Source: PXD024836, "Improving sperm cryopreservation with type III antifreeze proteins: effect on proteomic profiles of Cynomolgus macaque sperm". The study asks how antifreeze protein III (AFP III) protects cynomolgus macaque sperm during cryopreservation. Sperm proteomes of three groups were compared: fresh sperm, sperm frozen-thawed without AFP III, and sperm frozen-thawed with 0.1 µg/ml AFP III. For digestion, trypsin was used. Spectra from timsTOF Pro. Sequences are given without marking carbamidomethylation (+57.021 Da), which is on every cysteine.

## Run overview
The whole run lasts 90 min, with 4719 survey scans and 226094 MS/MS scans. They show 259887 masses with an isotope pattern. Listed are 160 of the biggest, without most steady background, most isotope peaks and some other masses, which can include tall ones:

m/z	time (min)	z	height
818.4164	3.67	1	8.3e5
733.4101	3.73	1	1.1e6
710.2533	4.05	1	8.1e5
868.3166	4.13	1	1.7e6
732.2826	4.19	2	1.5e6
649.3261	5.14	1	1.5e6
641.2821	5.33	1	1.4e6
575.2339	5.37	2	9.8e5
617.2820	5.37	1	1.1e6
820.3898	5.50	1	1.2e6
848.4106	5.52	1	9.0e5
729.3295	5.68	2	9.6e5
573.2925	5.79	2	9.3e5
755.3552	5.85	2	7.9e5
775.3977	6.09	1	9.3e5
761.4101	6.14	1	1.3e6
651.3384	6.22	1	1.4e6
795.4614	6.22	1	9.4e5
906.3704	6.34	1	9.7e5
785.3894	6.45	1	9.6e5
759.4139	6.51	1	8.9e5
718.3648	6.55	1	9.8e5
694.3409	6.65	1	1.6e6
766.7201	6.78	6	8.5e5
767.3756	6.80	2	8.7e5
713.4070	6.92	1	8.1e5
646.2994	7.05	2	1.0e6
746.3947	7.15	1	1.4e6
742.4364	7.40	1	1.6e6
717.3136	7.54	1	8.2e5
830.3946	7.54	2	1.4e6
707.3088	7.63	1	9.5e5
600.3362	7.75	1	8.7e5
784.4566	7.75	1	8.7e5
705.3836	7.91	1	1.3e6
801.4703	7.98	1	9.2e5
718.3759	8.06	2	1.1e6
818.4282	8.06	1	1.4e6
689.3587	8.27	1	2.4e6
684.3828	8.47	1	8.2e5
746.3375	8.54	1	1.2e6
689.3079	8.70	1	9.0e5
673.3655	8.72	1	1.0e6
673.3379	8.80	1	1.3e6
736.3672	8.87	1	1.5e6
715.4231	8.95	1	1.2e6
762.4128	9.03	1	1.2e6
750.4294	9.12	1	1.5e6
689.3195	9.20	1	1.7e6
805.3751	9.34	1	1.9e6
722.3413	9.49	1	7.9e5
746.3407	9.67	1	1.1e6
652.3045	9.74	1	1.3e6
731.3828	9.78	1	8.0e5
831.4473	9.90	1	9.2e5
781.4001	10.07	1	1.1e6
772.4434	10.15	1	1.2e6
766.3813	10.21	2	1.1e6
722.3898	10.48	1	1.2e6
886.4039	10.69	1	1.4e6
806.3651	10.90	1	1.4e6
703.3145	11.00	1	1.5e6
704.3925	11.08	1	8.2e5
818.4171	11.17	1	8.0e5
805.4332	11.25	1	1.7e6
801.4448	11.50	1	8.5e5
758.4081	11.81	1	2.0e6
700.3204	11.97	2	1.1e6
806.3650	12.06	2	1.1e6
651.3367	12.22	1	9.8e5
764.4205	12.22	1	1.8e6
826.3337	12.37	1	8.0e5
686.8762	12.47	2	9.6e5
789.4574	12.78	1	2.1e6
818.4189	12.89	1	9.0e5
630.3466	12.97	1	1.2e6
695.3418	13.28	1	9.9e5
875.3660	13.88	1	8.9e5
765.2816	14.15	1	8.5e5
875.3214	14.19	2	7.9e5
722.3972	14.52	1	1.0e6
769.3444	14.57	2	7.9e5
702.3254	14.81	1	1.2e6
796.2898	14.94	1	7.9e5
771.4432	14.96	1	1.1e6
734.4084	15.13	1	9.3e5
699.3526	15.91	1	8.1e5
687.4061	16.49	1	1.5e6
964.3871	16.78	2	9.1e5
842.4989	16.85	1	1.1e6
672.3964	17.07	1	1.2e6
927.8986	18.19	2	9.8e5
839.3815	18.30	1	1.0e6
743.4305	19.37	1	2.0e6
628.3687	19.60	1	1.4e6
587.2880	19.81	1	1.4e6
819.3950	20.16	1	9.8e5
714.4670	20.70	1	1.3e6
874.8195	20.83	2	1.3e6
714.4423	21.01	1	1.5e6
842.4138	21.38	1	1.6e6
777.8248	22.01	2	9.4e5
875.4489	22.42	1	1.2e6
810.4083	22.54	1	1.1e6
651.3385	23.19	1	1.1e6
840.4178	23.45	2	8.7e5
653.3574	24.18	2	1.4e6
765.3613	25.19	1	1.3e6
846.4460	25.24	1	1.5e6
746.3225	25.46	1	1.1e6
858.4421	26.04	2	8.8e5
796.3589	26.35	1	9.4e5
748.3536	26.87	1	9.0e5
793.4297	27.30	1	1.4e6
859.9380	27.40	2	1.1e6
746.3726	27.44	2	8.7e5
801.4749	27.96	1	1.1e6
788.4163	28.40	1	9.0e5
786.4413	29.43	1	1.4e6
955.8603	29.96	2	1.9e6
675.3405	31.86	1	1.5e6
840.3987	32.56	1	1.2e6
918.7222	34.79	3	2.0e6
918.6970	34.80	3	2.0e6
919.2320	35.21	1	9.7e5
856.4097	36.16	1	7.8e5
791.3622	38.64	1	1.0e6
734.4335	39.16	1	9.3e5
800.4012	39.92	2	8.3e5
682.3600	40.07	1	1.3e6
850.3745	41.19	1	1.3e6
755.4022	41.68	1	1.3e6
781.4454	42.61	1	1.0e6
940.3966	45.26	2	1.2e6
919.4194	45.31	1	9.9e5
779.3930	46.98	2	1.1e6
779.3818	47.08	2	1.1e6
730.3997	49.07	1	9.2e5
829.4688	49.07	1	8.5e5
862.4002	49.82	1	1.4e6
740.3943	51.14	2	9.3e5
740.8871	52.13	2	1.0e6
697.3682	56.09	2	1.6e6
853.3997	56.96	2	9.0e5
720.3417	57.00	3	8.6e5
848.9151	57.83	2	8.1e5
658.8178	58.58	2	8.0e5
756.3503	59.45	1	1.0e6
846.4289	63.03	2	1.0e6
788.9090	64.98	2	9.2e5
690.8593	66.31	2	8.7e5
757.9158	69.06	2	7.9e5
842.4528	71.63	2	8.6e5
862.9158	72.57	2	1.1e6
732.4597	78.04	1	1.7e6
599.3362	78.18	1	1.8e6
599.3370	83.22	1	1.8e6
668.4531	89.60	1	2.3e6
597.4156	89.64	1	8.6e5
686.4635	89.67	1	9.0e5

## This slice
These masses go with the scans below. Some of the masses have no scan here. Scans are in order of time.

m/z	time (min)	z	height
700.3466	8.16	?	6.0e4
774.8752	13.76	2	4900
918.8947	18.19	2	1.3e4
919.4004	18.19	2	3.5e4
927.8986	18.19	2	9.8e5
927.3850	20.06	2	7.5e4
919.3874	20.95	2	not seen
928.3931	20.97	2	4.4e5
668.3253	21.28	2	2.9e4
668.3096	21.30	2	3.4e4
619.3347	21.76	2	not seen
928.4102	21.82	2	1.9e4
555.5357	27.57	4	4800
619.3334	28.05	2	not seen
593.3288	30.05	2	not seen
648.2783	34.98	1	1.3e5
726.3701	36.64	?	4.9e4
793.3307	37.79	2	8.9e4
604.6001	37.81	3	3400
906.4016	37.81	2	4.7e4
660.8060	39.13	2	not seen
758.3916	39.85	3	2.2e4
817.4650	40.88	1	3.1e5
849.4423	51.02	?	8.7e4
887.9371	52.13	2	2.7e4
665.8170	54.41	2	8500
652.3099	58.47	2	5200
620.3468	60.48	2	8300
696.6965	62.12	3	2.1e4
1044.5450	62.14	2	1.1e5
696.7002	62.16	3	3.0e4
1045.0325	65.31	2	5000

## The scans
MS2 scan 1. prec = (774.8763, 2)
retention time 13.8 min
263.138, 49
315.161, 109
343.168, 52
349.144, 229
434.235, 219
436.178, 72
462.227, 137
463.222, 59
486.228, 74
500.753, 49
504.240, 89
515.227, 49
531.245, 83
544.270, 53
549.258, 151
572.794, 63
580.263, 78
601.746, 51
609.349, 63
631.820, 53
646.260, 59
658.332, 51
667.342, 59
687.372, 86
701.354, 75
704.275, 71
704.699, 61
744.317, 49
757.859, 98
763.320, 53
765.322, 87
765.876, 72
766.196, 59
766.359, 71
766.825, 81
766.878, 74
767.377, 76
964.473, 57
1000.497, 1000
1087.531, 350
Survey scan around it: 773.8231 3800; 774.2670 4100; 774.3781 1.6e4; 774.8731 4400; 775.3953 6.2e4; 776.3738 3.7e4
Interpreted peaks: int. SNL (315.161), b(3) (349.144), a(4) (434.235), b(4) (462.227), y(9)++ (500.753), b(5)-H2O (531.245), y(10)++ (544.270), b(5) (549.258), y(6) (687.372), y(13)++ (701.354), prec-H2O++ (765.876), prec-NH3++ (766.359), y(9) (1000.497), y(10) (1087.531)
Putative peptide: FSNLSPESQQQGVK [90%]

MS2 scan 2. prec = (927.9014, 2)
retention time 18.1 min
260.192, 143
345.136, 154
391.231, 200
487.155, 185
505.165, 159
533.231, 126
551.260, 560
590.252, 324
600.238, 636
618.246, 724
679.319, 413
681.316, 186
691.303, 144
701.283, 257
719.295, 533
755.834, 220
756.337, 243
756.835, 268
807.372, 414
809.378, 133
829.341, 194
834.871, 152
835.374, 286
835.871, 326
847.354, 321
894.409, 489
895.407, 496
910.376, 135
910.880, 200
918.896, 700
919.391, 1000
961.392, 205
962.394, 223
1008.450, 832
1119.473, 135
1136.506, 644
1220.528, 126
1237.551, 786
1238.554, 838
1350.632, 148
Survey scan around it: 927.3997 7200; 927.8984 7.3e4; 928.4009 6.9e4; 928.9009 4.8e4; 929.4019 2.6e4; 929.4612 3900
Interpreted peaks: y(2) (260.192), b(4) (345.136), y(3) (391.231), b(5)-H2O (487.155), b(5) (505.165), y(4) (551.260), a(6) (590.252), b(6)-H2O (600.238), b(6) (618.246), y(5) (679.319), a(7) (691.303), b(7)-H2O (701.283), b(7) (719.295), y(12)++ (755.834), y(12)++ 13C (756.337), y(12)++ 13C2 (756.835), y(6) (807.372), b(8)-H2O (829.341), y(14)++ (834.871), y(14)++ 13C (835.374), y(14)++ 13C2 (835.871), b(8) (847.354), y(7) (894.409), y(7) 13C (895.407), prec-H2O++ (918.896), prec-NH3++ (919.391), b(9) (961.392), b(9) 13C (962.394), y(8) (1008.450), y(9)-NH3 (1119.473), y(9) (1136.506), y(10)-NH3 (1220.528), y(10) (1237.551), y(10) 13C (1238.554), y(11) (1350.632)
Putative peptide: GEGTCITQNSQQCMLK [99%]

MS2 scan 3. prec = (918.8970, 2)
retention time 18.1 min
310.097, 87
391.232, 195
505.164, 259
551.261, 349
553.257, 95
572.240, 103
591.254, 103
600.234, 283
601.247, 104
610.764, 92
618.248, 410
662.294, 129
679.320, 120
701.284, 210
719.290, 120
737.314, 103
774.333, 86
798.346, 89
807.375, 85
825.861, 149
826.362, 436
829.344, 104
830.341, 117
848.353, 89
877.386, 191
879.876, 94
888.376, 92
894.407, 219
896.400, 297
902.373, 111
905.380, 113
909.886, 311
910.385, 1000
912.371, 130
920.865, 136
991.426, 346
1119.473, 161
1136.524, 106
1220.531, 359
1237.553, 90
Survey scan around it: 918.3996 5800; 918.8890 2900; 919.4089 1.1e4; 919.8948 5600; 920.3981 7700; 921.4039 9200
Interpreted peaks: y(3) (391.232), y(4) (551.261), a(6) (572.240), b(6) (600.234), y(10)-NH3++ (610.764), y(5)-NH3 (662.294), y(5) (679.320), b(7) (701.284), y(6) (807.375), y(14)++ (825.861), b(8) (829.344), y(7)-NH3 (877.386), y(7) (894.407), prec-H2O++ (909.886), prec-NH3++ (910.385), y(8)-NH3 (991.426), y(9)-NH3 (1119.473), y(9) (1136.524), y(10)-NH3 (1220.531), y(10) (1237.553)
Putative peptide: GEGT[-18.0106]CITQNSQQCMLK [40%] or GEGTCIT[-18.0106]QNSQQCMLK [35%] or GE[-18.0106]GTCITQNSQQCMLK [5%]
The site of the modification is ambiguous.

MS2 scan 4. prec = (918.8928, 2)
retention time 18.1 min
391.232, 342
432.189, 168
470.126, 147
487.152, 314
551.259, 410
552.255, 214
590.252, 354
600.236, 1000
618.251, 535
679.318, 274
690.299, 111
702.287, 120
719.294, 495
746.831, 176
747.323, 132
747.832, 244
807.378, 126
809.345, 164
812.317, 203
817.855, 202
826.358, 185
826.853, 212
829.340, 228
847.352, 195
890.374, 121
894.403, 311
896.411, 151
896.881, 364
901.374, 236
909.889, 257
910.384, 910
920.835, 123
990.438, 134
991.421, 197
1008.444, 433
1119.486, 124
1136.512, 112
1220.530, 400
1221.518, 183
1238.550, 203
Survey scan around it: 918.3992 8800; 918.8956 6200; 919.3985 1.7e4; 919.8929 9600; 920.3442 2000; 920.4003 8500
Interpreted peaks: y(3) (391.232), int. GTCI (432.189), b(5)-H2O (487.152), y(4) (551.259), a(6) (590.252), b(6)-H2O (600.236), b(6) (618.251), y(5) (679.318), y(12)++ (746.831), y(6) (807.378), b(8)-NH3 (812.317), b(8) (829.340), y(15)++ (890.374), y(7) (894.403), prec-H2O++ (909.889), prec-NH3++ (910.384), y(8)-H2O (990.438), y(8)-NH3 (991.421), y(8) (1008.444), y(9)-NH3 (1119.486), y(9) (1136.512)
Putative peptide: GEGTCIT[-18.0106]QNSQQCMLK [40%] or GEGT[-18.0106]CITQNSQQCMLK [30%] or GE[-18.0106]GTCITQNSQQCMLK [20%]
The site of the modification is ambiguous.

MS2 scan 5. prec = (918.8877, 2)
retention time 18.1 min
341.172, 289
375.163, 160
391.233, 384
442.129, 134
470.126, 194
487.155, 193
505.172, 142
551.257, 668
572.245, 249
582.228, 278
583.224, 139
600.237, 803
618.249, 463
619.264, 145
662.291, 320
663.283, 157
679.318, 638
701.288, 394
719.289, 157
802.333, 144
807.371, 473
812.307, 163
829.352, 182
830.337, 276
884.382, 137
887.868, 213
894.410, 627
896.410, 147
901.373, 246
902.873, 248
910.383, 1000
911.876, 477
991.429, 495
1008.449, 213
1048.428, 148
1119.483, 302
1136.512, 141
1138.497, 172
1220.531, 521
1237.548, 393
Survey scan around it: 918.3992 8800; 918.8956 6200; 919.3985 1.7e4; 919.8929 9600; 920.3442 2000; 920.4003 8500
Against scan 2, the neutral mass is about 18.03 Da lighter. The peaks in common include scan 2's y(3), y(4), y(5), y(6), y(7), y(8), y(9) and y(10).
Interpreted peaks: int. CIT (375.163), y(3) (391.233), b(5) (487.155), y(4) (551.257), a(6) (572.245), b(6)-H2O (582.228), b(6) (600.237), y(5)-NH3 (662.291), y(5) (679.318), b(7) (701.288), y(6) (807.371), b(8)-NH3 (812.307), b(8) (829.352), y(7) (894.410), prec-NH3++ (910.383), y(8)-NH3 (991.429), y(8) (1008.449), y(9)-NH3 (1119.483), y(9) (1136.512), y(10)-NH3 (1220.531), y(10) (1237.548)
Putative peptide: GEGT[-18.0106]CITQNSQQCMLK [55%] or GE[-18.0106]GTCITQNSQQCMLK [30%]
The site of the modification is ambiguous.

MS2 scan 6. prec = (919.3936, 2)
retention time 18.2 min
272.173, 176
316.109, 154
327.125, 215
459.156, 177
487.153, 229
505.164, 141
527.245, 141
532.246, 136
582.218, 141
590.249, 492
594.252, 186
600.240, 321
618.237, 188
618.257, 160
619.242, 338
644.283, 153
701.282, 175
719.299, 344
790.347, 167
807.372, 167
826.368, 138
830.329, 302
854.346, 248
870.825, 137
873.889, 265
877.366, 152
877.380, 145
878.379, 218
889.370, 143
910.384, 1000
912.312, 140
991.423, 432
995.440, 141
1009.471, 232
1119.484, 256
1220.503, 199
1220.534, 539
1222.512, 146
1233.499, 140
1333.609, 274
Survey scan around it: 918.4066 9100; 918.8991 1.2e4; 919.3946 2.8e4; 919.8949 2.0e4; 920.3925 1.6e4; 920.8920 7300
Interpreted peaks: b(4)-H2O (327.125), b(5)-H2O (487.153), b(5) (505.164), b(6)-H2O (600.240), b(6) (618.257), b(7)-H2O (701.282), b(7) (719.299), y(6) (790.347), y(14)++ (826.368), b(8)-NH3 (830.329), y(7) (877.380), prec-H2O++ (910.384), y(8) (991.423), y(9) (1119.484), y(10) (1220.534), y(11) (1333.609)
Putative peptide: GEGTCITQNSQQ[-17.0265]CMLK [25%] or GEGTCITQNSQ[-17.0265]QCMLK [10%]
The site of the modification is ambiguous.

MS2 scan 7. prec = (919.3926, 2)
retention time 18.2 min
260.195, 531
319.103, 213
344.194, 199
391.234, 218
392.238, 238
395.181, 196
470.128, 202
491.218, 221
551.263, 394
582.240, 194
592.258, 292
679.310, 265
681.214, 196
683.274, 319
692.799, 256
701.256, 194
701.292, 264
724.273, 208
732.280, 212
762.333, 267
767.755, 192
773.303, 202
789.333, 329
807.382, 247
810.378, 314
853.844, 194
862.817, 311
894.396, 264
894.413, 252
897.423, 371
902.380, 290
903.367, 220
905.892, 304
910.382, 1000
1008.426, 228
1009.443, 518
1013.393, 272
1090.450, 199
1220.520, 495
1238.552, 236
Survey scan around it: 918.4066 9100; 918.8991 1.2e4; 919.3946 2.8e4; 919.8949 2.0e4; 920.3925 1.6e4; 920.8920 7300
Interpreted peaks: y(2) (260.195), int. GTC (319.103), y(3) (391.234), y(4) (551.263), b(7)-H2O (701.292), y(13)-NH3++ (789.333), y(6) (807.382), y(7) (894.413), prec-H2O++ (910.382), b(10)-H2O (1013.393), y(10) (1220.520)
Putative peptide: GEGTCITQN[-17.0265]SQQCMLK [25%] or GEGTCITQ[-17.0265]NSQQCMLK [15%]
The site of the modification is ambiguous.

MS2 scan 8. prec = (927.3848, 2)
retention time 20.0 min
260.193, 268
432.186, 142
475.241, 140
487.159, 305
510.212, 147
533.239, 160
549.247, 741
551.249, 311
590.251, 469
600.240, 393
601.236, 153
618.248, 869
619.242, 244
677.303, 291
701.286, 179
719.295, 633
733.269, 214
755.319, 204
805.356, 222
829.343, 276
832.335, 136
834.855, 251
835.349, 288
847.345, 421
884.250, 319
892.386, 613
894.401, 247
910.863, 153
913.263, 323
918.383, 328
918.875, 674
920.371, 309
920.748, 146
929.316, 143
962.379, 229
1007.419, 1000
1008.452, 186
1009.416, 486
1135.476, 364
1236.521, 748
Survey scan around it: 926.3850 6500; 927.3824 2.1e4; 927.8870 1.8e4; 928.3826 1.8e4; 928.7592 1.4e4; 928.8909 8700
Interpreted peaks: y(2) (260.193), int. GTCI (432.186), b(5)-H2O (487.159), y(4)-H2O (549.247), a(6) (590.251), b(6)-H2O (600.240), b(6) (618.248), b(7)-H2O (701.286), b(7) (719.295), y(12)++ (755.319), b(8)-H2O (829.343), b(8) (847.345), y(7)-H2O (892.386), prec-H2O++ (918.383), prec-NH3++ (918.875), y(8) (1007.419), y(9) (1135.476), y(10) (1236.521)
Putative peptide: GEGTCITQN[-17.0265]SQQCM[+15.9949]LK [30%] or GEGTCITQNSQ[-17.0265]QCM[+15.9949]LK [5%]
The site of the modification is ambiguous.

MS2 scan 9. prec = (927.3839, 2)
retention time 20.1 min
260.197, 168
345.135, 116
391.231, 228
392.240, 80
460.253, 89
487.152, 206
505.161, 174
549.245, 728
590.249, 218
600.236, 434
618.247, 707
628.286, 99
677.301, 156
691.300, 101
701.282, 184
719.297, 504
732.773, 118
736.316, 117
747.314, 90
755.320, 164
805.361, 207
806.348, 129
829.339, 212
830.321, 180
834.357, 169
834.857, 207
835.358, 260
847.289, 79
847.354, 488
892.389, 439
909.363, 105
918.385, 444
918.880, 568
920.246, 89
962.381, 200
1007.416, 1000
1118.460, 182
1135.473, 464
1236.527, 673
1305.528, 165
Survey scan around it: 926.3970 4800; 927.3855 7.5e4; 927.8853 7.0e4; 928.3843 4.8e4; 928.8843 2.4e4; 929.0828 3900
Interpreted peaks: y(2) (260.197), b(4) (345.135), b(5)-H2O (487.152), b(5) (505.161), y(4)-H2O (549.245), b(6)-H2O (600.236), b(6) (618.247), a(7) (691.300), b(7)-H2O (701.282), b(7) (719.297), y(12)++ (755.320), y(6)-NH3 (806.348), b(8)-H2O (829.339), b(8)-NH3 (830.321), y(14)++ (834.357), y(14)++ 13C (834.857), y(14)++ 13C2 (835.358), b(8) (847.354), y(7)-H2O (892.389), prec-H2O++ (918.385), prec-NH3++ (918.880), y(8) (1007.416), y(9)-NH3 (1118.460), y(9) (1135.473), y(10) (1236.527)
Putative peptide: GEGTCITQN[-17.0265]SQQCM[+15.9949]LK [30%] or GEGTCITQNSQ[-17.0265]QCM[+15.9949]LK [5%]
The site of the modification is ambiguous.

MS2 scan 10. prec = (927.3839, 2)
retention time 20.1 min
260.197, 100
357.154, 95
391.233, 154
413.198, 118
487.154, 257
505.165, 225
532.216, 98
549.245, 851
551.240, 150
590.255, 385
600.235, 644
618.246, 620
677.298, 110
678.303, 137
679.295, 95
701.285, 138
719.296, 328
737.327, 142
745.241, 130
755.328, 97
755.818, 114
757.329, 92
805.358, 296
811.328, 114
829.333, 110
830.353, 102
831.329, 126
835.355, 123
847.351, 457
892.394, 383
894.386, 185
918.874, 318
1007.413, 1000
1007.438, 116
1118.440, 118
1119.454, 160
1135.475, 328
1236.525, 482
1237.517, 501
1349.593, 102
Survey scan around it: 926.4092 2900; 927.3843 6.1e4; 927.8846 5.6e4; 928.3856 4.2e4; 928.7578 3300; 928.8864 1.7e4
Interpreted peaks: y(2) (260.197), b(5)-H2O (487.154), b(5) (505.165), y(4)-H2O (549.245), a(6) (590.255), b(6)-H2O (600.235), b(6) (618.246), y(5)-NH3 (678.303), b(7)-H2O (701.285), b(7) (719.296), y(12)++ (755.328), b(8)-H2O (829.333), b(8) (847.351), y(7)-H2O (892.394), prec-NH3++ (918.874), y(8) (1007.438), y(9)-NH3 (1118.440), y(9) (1135.475), y(10) (1236.525), y(11) (1349.593)
Putative peptide: GEGTCITQN[-17.0265]SQQCM[+15.9949]LK [30%]

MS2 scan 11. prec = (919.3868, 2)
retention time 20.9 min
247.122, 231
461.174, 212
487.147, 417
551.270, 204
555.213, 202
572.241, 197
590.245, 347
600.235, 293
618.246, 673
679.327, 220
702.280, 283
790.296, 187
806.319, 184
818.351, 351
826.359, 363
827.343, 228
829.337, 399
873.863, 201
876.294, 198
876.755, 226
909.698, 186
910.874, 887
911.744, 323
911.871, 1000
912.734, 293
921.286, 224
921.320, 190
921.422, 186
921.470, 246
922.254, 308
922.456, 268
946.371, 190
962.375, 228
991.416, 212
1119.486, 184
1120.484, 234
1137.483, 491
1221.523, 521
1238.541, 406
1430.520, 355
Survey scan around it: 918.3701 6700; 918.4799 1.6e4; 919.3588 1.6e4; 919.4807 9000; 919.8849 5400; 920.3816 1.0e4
Interpreted peaks: y(4) (551.270), b(6)-H2O (600.235), b(6) (618.246), y(5) (679.327), y(14)++ (826.359), b(8)-H2O (829.337), prec-NH3++ (910.874), y(8) (991.416), y(9) (1119.486), y(9) 13C (1120.484), b(13)-NH3 (1430.520)
Putative peptide: GEGTCITQN[-17.0265]SQQCMLK [20%] or GEGTCITQNSQ[-17.0265]QCMLK [15%]
The site of the modification is ambiguous.

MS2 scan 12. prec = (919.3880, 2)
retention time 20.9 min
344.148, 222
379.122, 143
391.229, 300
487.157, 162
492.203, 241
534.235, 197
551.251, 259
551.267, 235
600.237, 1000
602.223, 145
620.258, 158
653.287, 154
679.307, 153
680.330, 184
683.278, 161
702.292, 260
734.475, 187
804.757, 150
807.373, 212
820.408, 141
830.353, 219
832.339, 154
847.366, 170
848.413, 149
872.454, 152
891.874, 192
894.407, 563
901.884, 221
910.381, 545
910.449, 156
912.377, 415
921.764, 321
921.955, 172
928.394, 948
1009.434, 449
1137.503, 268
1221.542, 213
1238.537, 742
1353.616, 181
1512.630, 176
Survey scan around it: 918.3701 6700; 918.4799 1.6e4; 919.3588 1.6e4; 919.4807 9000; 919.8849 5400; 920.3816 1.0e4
Interpreted peaks: b(5)-H2O (487.157), y(4)-NH3 (534.235), y(9)-H2O++ (551.251), y(4) (551.267), b(6)-H2O (600.237), y(6) (807.373), b(8) (847.366), y(7) (894.407), prec-H2O++ (910.381)
Putative peptide: GEGTCITQN[-17.0265]SQQCMLK [35%]

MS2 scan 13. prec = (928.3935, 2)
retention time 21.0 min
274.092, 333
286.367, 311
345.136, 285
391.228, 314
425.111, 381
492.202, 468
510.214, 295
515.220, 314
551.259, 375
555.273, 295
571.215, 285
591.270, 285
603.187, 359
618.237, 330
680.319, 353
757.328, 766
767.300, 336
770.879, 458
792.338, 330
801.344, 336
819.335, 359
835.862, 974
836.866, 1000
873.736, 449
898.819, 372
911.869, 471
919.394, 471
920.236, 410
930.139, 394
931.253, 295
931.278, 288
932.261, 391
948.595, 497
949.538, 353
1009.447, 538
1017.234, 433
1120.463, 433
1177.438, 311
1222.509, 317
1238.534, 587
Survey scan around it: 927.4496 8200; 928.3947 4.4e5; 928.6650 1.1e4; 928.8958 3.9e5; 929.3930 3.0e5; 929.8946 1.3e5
Relative to scan 2, this peptide measures about 0.98 Da heavier. The peaks in common include that scan's b(4), b(6), y(3) and y(4). Shifted by that mass: that scan's y(5) to 680.319, y(8) to 1009.447, y(10) to 1238.534.
Interpreted peaks: b(4) (345.136), y(3) (391.228), y(4) (551.259), b(6) (618.237), y(5) (680.319), prec-H2O++ (919.394), y(8) (1009.447), y(9)-NH3 (1120.463), y(10) (1238.534)
Putative peptide: GEGTCITQNSQQ[+0.9840]CMLK [50%] or GEGTCITQN[+0.9840]SQQCMLK [10%] or GEGTCITQNSQ[+0.9840]QCMLK [5%]
The site of the modification is ambiguous.

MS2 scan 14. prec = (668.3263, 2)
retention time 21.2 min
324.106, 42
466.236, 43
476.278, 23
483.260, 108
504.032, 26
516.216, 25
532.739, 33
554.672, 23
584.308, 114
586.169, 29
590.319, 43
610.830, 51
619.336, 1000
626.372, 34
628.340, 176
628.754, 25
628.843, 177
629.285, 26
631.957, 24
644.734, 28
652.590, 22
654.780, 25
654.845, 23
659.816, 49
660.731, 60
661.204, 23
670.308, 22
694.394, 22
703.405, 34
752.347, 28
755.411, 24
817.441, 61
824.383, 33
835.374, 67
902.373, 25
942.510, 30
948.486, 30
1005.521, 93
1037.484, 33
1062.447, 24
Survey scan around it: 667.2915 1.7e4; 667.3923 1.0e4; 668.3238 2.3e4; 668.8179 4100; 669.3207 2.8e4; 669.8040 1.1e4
Interpreted peaks: b(2) (324.106), y(5)-NH3 (466.236), y(5) (483.260), y(6) (584.308), prec-H3PO4++ (619.336), prec-NH3++ (659.816), b(6) (752.347), b(7)-H3PO4 (755.411), b(7)-H2O (835.374)
Putative peptide: RS[+79.9663]APFLTPGPGR [30%]

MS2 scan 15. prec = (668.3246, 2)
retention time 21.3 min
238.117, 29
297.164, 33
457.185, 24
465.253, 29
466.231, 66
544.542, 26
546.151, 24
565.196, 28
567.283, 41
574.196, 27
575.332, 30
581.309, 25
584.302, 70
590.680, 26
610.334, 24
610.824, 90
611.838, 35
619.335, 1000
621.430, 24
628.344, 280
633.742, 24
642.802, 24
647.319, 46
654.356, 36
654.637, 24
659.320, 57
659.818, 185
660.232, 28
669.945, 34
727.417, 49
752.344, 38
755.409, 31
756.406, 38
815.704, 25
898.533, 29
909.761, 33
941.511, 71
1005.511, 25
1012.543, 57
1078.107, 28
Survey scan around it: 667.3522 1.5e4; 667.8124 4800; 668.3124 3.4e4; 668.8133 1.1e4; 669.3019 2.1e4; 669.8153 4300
Interpreted peaks: b(3)-H3PO4 (297.164), y(6)-NH3 (567.283), prec-H3PO4++ (619.335), prec-H2O++ (659.320), prec-NH3++ (659.818), b(6) (752.344), b(7)-H3PO4 (755.409), y(9) (941.511), y(10) (1012.543)
Putative peptide: RS[+79.9663]APFLTPGPGR [70%]

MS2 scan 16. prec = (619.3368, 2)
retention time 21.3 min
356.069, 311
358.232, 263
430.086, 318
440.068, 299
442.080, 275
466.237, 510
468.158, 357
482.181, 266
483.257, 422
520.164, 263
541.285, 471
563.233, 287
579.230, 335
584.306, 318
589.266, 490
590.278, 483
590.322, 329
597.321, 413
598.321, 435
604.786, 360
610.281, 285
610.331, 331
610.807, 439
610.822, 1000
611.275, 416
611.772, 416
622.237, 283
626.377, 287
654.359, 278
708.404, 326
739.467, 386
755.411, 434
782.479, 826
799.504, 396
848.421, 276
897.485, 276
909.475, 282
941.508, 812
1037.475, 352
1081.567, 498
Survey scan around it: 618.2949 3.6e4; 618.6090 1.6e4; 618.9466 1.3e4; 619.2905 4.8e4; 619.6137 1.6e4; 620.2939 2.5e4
Interpreted peaks: y(5)-NH3 (466.237), y(5) (483.257), b(5) (541.285), y(6) (584.306), prec-H2O++ (610.331), prec-NH3++ (610.822), b(6) (654.359), b(7) (755.411), b(9) (909.475), y(9) (941.508), y(11) (1081.567)
Putative peptide: RS[-18.0106]APFLTPGPGR [40%]

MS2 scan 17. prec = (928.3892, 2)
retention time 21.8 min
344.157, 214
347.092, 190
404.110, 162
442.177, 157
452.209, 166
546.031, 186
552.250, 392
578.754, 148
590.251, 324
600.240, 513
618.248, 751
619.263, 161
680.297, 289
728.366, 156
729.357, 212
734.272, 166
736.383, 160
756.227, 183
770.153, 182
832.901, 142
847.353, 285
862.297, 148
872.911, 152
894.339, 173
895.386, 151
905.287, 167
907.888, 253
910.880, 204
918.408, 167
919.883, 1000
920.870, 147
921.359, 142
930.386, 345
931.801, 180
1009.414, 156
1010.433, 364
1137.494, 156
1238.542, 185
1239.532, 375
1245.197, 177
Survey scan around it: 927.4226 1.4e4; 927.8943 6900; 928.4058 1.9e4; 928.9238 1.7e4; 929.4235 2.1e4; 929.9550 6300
Interpreted peaks: nothing assigned
Putative peptide: no reliable match

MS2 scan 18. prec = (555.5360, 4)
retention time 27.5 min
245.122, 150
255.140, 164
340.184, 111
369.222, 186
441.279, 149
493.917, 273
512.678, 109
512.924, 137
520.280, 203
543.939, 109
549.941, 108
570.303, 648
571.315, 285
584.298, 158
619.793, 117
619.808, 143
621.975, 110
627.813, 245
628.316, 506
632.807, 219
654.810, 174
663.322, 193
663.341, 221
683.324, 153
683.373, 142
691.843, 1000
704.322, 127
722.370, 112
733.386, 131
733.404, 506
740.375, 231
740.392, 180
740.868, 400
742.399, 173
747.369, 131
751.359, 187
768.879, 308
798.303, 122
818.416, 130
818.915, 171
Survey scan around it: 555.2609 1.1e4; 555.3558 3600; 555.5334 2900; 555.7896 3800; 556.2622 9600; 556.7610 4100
Interpreted peaks: b(2) (245.122), y(2)-NH3 (255.140), int. LPE (340.184), y(3) (369.222), y(13)+++ (493.917), y(14)+++ (512.924), y(9)++ (570.303), b(5) (584.298), y(10)++ (627.813), y(11)-NH3++ (654.810), y(11)++ (663.341), y(12)-NH3++ (683.324), b(6) (683.373), y(12)++ (691.843), b(7)-H2O (722.370), y(6)-NH3 (733.404), y(13)++ (740.375), b(7) (740.392), y(14)++ (768.879), y(15)++ (818.416), y(15)++ 13C (818.915)
Putative peptide: FPLPEVGPGADTCKPQRPPR [90%]

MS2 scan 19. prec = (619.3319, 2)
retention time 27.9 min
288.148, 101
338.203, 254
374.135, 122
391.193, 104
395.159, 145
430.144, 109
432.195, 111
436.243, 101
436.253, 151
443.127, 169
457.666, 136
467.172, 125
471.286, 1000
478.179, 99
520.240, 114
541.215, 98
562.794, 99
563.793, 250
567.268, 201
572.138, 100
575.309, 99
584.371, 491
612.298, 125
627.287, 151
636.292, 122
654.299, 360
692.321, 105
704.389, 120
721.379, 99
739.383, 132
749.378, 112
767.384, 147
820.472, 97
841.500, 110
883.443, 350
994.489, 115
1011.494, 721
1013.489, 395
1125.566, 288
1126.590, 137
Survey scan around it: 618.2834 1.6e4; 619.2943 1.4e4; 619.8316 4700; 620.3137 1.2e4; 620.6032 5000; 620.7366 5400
Interpreted peaks: b(3) (338.203), y(4) (471.286), y(10)++ (562.794), b(5) (567.268), y(5) (584.371), b(6)-H2O (636.292), b(6) (654.299), b(7)-H2O (749.378), b(7) (767.384), y(8)-NH3 (883.443), y(9) (1011.494)
Putative peptide: ILE[-18.0106]DNSIPQVK [75%] or ILED[-18.0106]NSIPQVK [10%]
The site of the modification is ambiguous.

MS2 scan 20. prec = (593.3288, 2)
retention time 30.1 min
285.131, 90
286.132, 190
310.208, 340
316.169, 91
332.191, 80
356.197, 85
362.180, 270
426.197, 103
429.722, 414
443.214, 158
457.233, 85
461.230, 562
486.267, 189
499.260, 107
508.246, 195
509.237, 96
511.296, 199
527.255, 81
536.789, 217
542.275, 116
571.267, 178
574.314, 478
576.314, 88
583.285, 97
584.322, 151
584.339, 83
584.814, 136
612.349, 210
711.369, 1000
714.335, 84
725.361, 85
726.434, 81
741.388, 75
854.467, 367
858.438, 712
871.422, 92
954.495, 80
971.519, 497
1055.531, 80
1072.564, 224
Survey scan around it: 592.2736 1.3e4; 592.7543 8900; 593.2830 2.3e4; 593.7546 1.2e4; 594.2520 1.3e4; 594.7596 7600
Interpreted peaks: int. FH (285.131), b(3)-H2O (310.208), y(3) (332.191), y(7)++ (429.722), y(4)-H2O (443.214), y(4) (461.230), y(8)++ (486.267), int. TLFH (499.260), int. HIEQ (508.246), int. LFHI (511.296), int. FHIE (527.255), y(9)++ (536.789), y(5) (574.314), prec-H2O++ (584.322), prec-NH3++ (584.814), b(5) (612.349), y(6) (711.369), b(7) (854.467), y(7) (858.438), y(8)-NH3 (954.495), y(8) (971.519), y(9)-NH3 (1055.531), y(9) (1072.564)
Putative peptide: LTLFHIEQGK [99%]

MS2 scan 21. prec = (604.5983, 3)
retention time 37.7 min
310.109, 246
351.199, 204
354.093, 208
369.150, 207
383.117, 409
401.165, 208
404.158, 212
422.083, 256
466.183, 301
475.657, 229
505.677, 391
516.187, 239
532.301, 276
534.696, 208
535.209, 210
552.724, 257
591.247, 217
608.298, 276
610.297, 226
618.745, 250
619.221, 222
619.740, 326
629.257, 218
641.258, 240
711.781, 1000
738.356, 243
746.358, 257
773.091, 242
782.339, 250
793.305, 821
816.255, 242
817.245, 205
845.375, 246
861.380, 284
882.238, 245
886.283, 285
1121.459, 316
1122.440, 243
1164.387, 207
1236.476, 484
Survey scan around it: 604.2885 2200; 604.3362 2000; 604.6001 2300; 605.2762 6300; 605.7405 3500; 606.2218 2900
Interpreted peaks: y(3) (351.199), y(10)-NH3++ (552.724), y(6) (608.298), y(11)++ (618.745), y(12)++ (711.781), y(10) (1121.459), y(11) (1236.476)
Putative peptide: LIYWDCTDHGEAFGK [90%]

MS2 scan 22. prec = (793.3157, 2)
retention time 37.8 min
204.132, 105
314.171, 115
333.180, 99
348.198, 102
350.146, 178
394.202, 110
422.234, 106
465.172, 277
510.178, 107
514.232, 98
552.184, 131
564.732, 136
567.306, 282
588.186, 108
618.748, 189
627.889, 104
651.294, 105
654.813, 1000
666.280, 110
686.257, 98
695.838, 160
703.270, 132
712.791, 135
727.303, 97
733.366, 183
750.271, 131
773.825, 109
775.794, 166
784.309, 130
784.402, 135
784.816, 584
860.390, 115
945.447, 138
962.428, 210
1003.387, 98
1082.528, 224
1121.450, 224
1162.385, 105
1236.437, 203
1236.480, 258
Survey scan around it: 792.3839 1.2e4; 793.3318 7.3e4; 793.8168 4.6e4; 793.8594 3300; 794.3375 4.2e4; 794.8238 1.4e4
Against scan 21, the neutral mass is about 226.16 Da lighter. Recurring here: that scan's y(10), y(11) and y(11)++.
Interpreted peaks: y(2) (204.132), b(2) (350.146), y(4) (422.234), b(3) (465.172), y(11)++ (618.748), y(12)-NH3++ (703.270), prec-H2O++ (784.309), y(10) (1121.450), y(11) (1236.480)
Putative peptide: YWDCTDHGEAFGK [80%]

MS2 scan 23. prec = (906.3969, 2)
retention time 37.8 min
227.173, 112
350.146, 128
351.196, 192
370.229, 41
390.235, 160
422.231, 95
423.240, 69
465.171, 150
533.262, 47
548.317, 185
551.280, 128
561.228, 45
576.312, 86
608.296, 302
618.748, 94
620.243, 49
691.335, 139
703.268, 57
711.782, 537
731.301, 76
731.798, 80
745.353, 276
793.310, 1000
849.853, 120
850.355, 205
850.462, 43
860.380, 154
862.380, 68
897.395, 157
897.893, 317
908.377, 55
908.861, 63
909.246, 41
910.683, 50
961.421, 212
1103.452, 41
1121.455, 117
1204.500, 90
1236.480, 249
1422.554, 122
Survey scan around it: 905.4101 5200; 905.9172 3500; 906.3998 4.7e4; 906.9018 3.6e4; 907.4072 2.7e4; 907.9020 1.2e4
The same neutral mass as scan 21, in a different charge state and at about the same time. Recurring here: scan 21's y(3), y(6), y(10), y(11), y(11)++ and y(12)++.
Interpreted peaks: b(2) (227.173), int. YW (350.146), y(3) (351.196), b(3) (390.235), y(4) (422.231), int. YWD (465.171), y(5)-H2O (533.262), a(4) (548.317), y(5) (551.280), y(10)++ (561.228), b(4) (576.312), y(6) (608.296), y(11)++ (618.748), b(5) (691.335), y(12)-NH3++ (703.268), y(12)++ (711.782), b(12)++ (731.301), b(12)++ 13C (731.798), y(7) (745.353), y(13)++ (793.310), y(14)++ (849.853), y(14)++ 13C (850.355), y(8) (860.380), prec-H2O++ (897.395), prec-NH3++ (897.893), y(9) (961.421), y(10)-H2O (1103.452), y(10) (1121.455), b(9) (1204.500), y(11) (1236.480), y(12) (1422.554)
Putative peptide: LIYWDCTDHGEAFGK [99%]

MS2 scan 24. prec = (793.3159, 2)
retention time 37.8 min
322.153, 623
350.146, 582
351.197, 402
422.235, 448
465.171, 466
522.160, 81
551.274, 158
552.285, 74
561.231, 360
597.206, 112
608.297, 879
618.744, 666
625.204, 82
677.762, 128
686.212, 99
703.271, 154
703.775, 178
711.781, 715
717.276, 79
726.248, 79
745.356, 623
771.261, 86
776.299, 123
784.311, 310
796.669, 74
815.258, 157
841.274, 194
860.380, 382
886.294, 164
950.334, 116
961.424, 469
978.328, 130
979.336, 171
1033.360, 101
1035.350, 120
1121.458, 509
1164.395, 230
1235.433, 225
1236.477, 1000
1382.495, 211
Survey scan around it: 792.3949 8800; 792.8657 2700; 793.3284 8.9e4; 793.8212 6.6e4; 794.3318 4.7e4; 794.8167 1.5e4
Compared with scan 21, the neutral mass is about 226.16 Da lighter. Shared peaks include that scan's y(3), y(6), y(10), y(11), y(11)++ and y(12)++.
Interpreted peaks: a(2) (322.153), b(2) (350.146), y(3) (351.197), y(4) (422.235), b(3) (465.171), y(5) (551.274), y(10)++ (561.231), a(4) (597.206), y(6) (608.297), y(11)++ (618.744), b(4) (625.204), y(12)-NH3++ (703.271), y(12)-NH3++ 13C (703.775), y(12)++ (711.781), b(5) (726.248), y(7) (745.356), prec-H2O++ (784.311), b(6) (841.274), y(8) (860.380), a(7) (950.334), y(9) (961.424), b(7) (978.328), b(8) (1035.350), y(10) (1121.458), b(9) (1164.395), b(10) (1235.433), y(11) (1236.477), b(11) (1382.495)
Putative peptide: YWDCTDHGEAFGK [99%]

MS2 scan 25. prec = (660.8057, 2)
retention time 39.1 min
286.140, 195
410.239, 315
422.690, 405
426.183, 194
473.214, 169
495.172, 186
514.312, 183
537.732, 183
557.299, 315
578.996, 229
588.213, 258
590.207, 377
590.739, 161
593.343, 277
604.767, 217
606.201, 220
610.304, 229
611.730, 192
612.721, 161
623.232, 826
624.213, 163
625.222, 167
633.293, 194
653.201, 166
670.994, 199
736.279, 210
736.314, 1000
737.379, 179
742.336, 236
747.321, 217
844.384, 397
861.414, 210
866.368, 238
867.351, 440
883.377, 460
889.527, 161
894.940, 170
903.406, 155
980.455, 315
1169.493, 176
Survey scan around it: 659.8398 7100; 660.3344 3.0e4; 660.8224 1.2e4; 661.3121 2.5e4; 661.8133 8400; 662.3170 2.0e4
Interpreted peaks: y(3) (495.172), y(4)-NH3 (606.201), y(4) (623.232), y(5) (736.314), y(6)-NH3 (866.368), y(6) (883.377)
Putative peptide: LGD[-18.0106]GLFLQCCR [30%]

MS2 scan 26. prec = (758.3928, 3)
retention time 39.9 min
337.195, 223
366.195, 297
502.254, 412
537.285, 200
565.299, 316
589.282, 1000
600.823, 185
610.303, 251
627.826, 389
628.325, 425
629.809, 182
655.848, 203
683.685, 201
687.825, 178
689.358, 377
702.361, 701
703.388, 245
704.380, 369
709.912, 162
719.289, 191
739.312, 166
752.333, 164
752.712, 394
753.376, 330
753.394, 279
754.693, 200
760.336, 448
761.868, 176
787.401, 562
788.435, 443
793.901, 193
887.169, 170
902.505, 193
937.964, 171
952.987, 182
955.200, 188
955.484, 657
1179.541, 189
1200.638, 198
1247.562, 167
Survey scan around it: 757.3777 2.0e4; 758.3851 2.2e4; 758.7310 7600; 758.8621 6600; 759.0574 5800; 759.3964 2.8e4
Interpreted peaks: nothing assigned
Putative peptide: unidentified

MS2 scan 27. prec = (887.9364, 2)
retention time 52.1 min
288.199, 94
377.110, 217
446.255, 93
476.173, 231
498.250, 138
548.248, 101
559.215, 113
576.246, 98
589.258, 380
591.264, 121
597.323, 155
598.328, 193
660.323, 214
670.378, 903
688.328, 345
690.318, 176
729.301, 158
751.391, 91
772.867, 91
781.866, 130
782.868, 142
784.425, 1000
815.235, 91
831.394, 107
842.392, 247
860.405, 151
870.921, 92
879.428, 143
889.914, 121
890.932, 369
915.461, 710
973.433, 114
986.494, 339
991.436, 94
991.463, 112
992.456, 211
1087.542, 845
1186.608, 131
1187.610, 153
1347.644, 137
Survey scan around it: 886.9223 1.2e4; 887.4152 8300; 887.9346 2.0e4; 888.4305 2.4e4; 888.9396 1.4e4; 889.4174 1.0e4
Interpreted peaks: y(2) (288.199), int. TDC (377.110), int. VTDC (476.173), b(5) (589.258), y(6) (670.378), b(6) (688.328), y(14)-H2O++ (772.867), y(14)++ (781.866), y(7) (784.425), y(15)++ (831.394), b(8)-H2O (842.392), b(8) (860.405), prec-NH3++ (879.428), y(8) (915.461), b(9)-H2O (973.433), y(9) (986.494), b(9) (991.436), y(10) (1087.542), y(11) (1186.608), y(11) 13C (1187.610)
Putative peptide: LVTDCVTAMNPDAVLR [99%]

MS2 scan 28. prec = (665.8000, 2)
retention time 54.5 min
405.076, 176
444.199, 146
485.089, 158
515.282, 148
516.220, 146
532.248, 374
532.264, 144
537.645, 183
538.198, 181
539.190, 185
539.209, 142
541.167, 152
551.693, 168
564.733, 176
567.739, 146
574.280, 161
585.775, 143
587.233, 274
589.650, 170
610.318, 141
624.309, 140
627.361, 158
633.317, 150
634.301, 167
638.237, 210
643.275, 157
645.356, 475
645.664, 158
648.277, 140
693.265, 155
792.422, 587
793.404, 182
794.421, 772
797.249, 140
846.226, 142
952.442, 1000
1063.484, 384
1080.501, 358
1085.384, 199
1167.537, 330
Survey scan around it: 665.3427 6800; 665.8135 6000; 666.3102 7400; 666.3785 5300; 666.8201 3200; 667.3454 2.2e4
Interpreted peaks: y(8)-NH3++ (532.248), b(4) (539.190), y(5) (645.356), y(6) (792.422), y(7) (952.442), y(8)-NH3 (1063.484), y(8) (1080.501), y(9) (1167.537)
Putative peptide: YSQCFDELIR [99%]

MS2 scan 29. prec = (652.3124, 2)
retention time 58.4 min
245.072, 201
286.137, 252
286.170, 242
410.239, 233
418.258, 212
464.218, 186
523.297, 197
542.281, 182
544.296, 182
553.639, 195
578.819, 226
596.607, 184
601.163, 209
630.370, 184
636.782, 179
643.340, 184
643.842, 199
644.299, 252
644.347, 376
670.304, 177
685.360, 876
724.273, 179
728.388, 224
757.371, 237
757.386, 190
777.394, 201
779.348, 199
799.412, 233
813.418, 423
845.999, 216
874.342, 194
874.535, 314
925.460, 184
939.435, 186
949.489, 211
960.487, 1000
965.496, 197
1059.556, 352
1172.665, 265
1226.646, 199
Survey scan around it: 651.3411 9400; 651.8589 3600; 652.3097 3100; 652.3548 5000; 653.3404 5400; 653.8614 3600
Interpreted peaks: b(2) (245.072), y(5) (685.360), y(6) (813.418), y(7) (960.487), y(8) (1059.556)
Putative peptide: DEVFQYFISR [90%]

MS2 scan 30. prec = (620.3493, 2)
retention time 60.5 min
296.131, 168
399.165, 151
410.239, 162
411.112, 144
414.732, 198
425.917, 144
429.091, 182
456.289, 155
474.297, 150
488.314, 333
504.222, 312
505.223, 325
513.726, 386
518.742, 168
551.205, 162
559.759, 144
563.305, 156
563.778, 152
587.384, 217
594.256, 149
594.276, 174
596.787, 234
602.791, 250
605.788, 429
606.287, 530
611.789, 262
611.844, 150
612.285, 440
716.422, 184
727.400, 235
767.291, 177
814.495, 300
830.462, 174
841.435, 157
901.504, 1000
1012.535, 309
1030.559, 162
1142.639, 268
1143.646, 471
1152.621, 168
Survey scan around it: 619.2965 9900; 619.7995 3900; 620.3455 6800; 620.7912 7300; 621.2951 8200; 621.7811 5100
Interpreted peaks: b(4) (410.239), y(4) (488.314), y(10)-NH3++ (563.305), y(5) (587.384), prec-NH3++ (611.844), y(6) (716.422), y(7) (830.462), y(8) (901.504), y(9)-NH3 (1012.535), y(10) (1142.639)
Putative peptide: PLQANEVSILR [99%]

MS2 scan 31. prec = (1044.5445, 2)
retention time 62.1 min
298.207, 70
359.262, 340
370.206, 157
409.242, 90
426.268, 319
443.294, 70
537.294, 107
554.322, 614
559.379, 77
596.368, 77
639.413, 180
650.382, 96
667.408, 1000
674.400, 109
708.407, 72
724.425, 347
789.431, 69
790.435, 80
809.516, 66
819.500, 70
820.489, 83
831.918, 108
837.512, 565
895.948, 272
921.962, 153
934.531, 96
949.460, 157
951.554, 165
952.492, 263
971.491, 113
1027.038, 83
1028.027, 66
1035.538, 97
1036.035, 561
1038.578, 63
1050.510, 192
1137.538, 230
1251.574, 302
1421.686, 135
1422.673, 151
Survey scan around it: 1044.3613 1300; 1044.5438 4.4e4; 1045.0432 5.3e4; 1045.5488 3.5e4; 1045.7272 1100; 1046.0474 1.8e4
Interpreted peaks: b(3) (298.207), y(3) (359.262), int. LQQ (370.206), b(4)-NH3 (409.242), b(4) (426.268), b(5)-NH3 (537.294), b(5) (554.322), y(5) (559.379), a(6) (639.413), b(6)-NH3 (650.382), b(6) (667.408), y(6) (674.400), b(7) (724.425), y(7) (789.431), a(8) (809.516), b(8)-H2O (819.500), b(8)-NH3 (820.489), y(15)++ (831.918), b(8) (837.512), y(16)++ (895.948), b(9)-NH3 (934.531), y(8) (949.460), b(9) (951.554), y(17)++ (952.492), prec-H2O++ (1035.538), prec-NH3++ (1036.035), b(10) (1038.578), y(9) (1050.510), y(10) (1137.538), y(11) (1251.574), y(13) (1421.686)
Putative peptide: AILQQLGLNSTCDDSILVK [99%]

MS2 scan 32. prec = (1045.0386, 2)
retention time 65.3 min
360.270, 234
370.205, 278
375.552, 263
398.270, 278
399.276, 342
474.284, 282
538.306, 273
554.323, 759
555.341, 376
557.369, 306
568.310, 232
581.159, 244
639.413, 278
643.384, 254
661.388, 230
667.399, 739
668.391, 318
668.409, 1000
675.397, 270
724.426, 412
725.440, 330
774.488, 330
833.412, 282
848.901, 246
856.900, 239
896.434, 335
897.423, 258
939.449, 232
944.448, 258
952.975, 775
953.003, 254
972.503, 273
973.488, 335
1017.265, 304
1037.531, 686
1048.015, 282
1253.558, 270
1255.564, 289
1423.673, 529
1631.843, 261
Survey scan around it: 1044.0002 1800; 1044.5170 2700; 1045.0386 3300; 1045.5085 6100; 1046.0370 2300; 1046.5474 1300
Interpreted peaks: nothing assigned
Putative peptide: unidentified

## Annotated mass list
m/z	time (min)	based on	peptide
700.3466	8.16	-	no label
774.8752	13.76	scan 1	FSNLSPESQQQGVK
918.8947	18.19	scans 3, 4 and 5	GEGT[-18.0106]CITQNSQQCMLK (site uncertain)
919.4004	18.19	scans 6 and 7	GEGTCITQNSQQ[-17.0265]CMLK (only a guess)
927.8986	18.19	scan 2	GEGTCITQNSQQCMLK
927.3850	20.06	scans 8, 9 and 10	GEGTCITQN[-17.0265]SQQCM[+15.9949]LK (only a guess)
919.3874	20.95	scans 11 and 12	GEGTCITQN[-17.0265]SQQCMLK (only a guess)
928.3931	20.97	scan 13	GEGTCITQNSQQ[+0.9840]CMLK (uncertain)
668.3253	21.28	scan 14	RS[+79.9663]APFLTPGPGR (only a guess)
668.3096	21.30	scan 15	RS[+79.9663]APFLTPGPGR (uncertain)
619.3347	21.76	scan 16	RS[-18.0106]APFLTPGPGR (only a guess)
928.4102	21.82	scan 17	no label
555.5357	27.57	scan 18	FPLPEVGPGADTCKPQRPPR
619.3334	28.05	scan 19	ILE[-18.0106]DNSIPQVK (site uncertain)
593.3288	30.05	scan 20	LTLFHIEQGK
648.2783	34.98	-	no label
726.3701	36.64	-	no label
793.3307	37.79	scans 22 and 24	YWDCTDHGEAFGK
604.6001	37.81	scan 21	LIYWDCTDHGEAFGK
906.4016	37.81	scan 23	LIYWDCTDHGEAFGK
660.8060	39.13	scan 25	LGD[-18.0106]GLFLQCCR (only a guess)
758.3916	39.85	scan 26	no label
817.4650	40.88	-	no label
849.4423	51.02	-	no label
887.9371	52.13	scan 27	LVTDCVTAMNPDAVLR
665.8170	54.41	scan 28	YSQCFDELIR
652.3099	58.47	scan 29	DEVFQYFISR
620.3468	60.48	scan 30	PLQANEVSILR
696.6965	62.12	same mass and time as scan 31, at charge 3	AILQQLGLNSTCDDSILVK
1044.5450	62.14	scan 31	AILQQLGLNSTCDDSILVK
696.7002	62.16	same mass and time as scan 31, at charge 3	AILQQLGLNSTCDDSILVK
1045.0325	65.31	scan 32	no label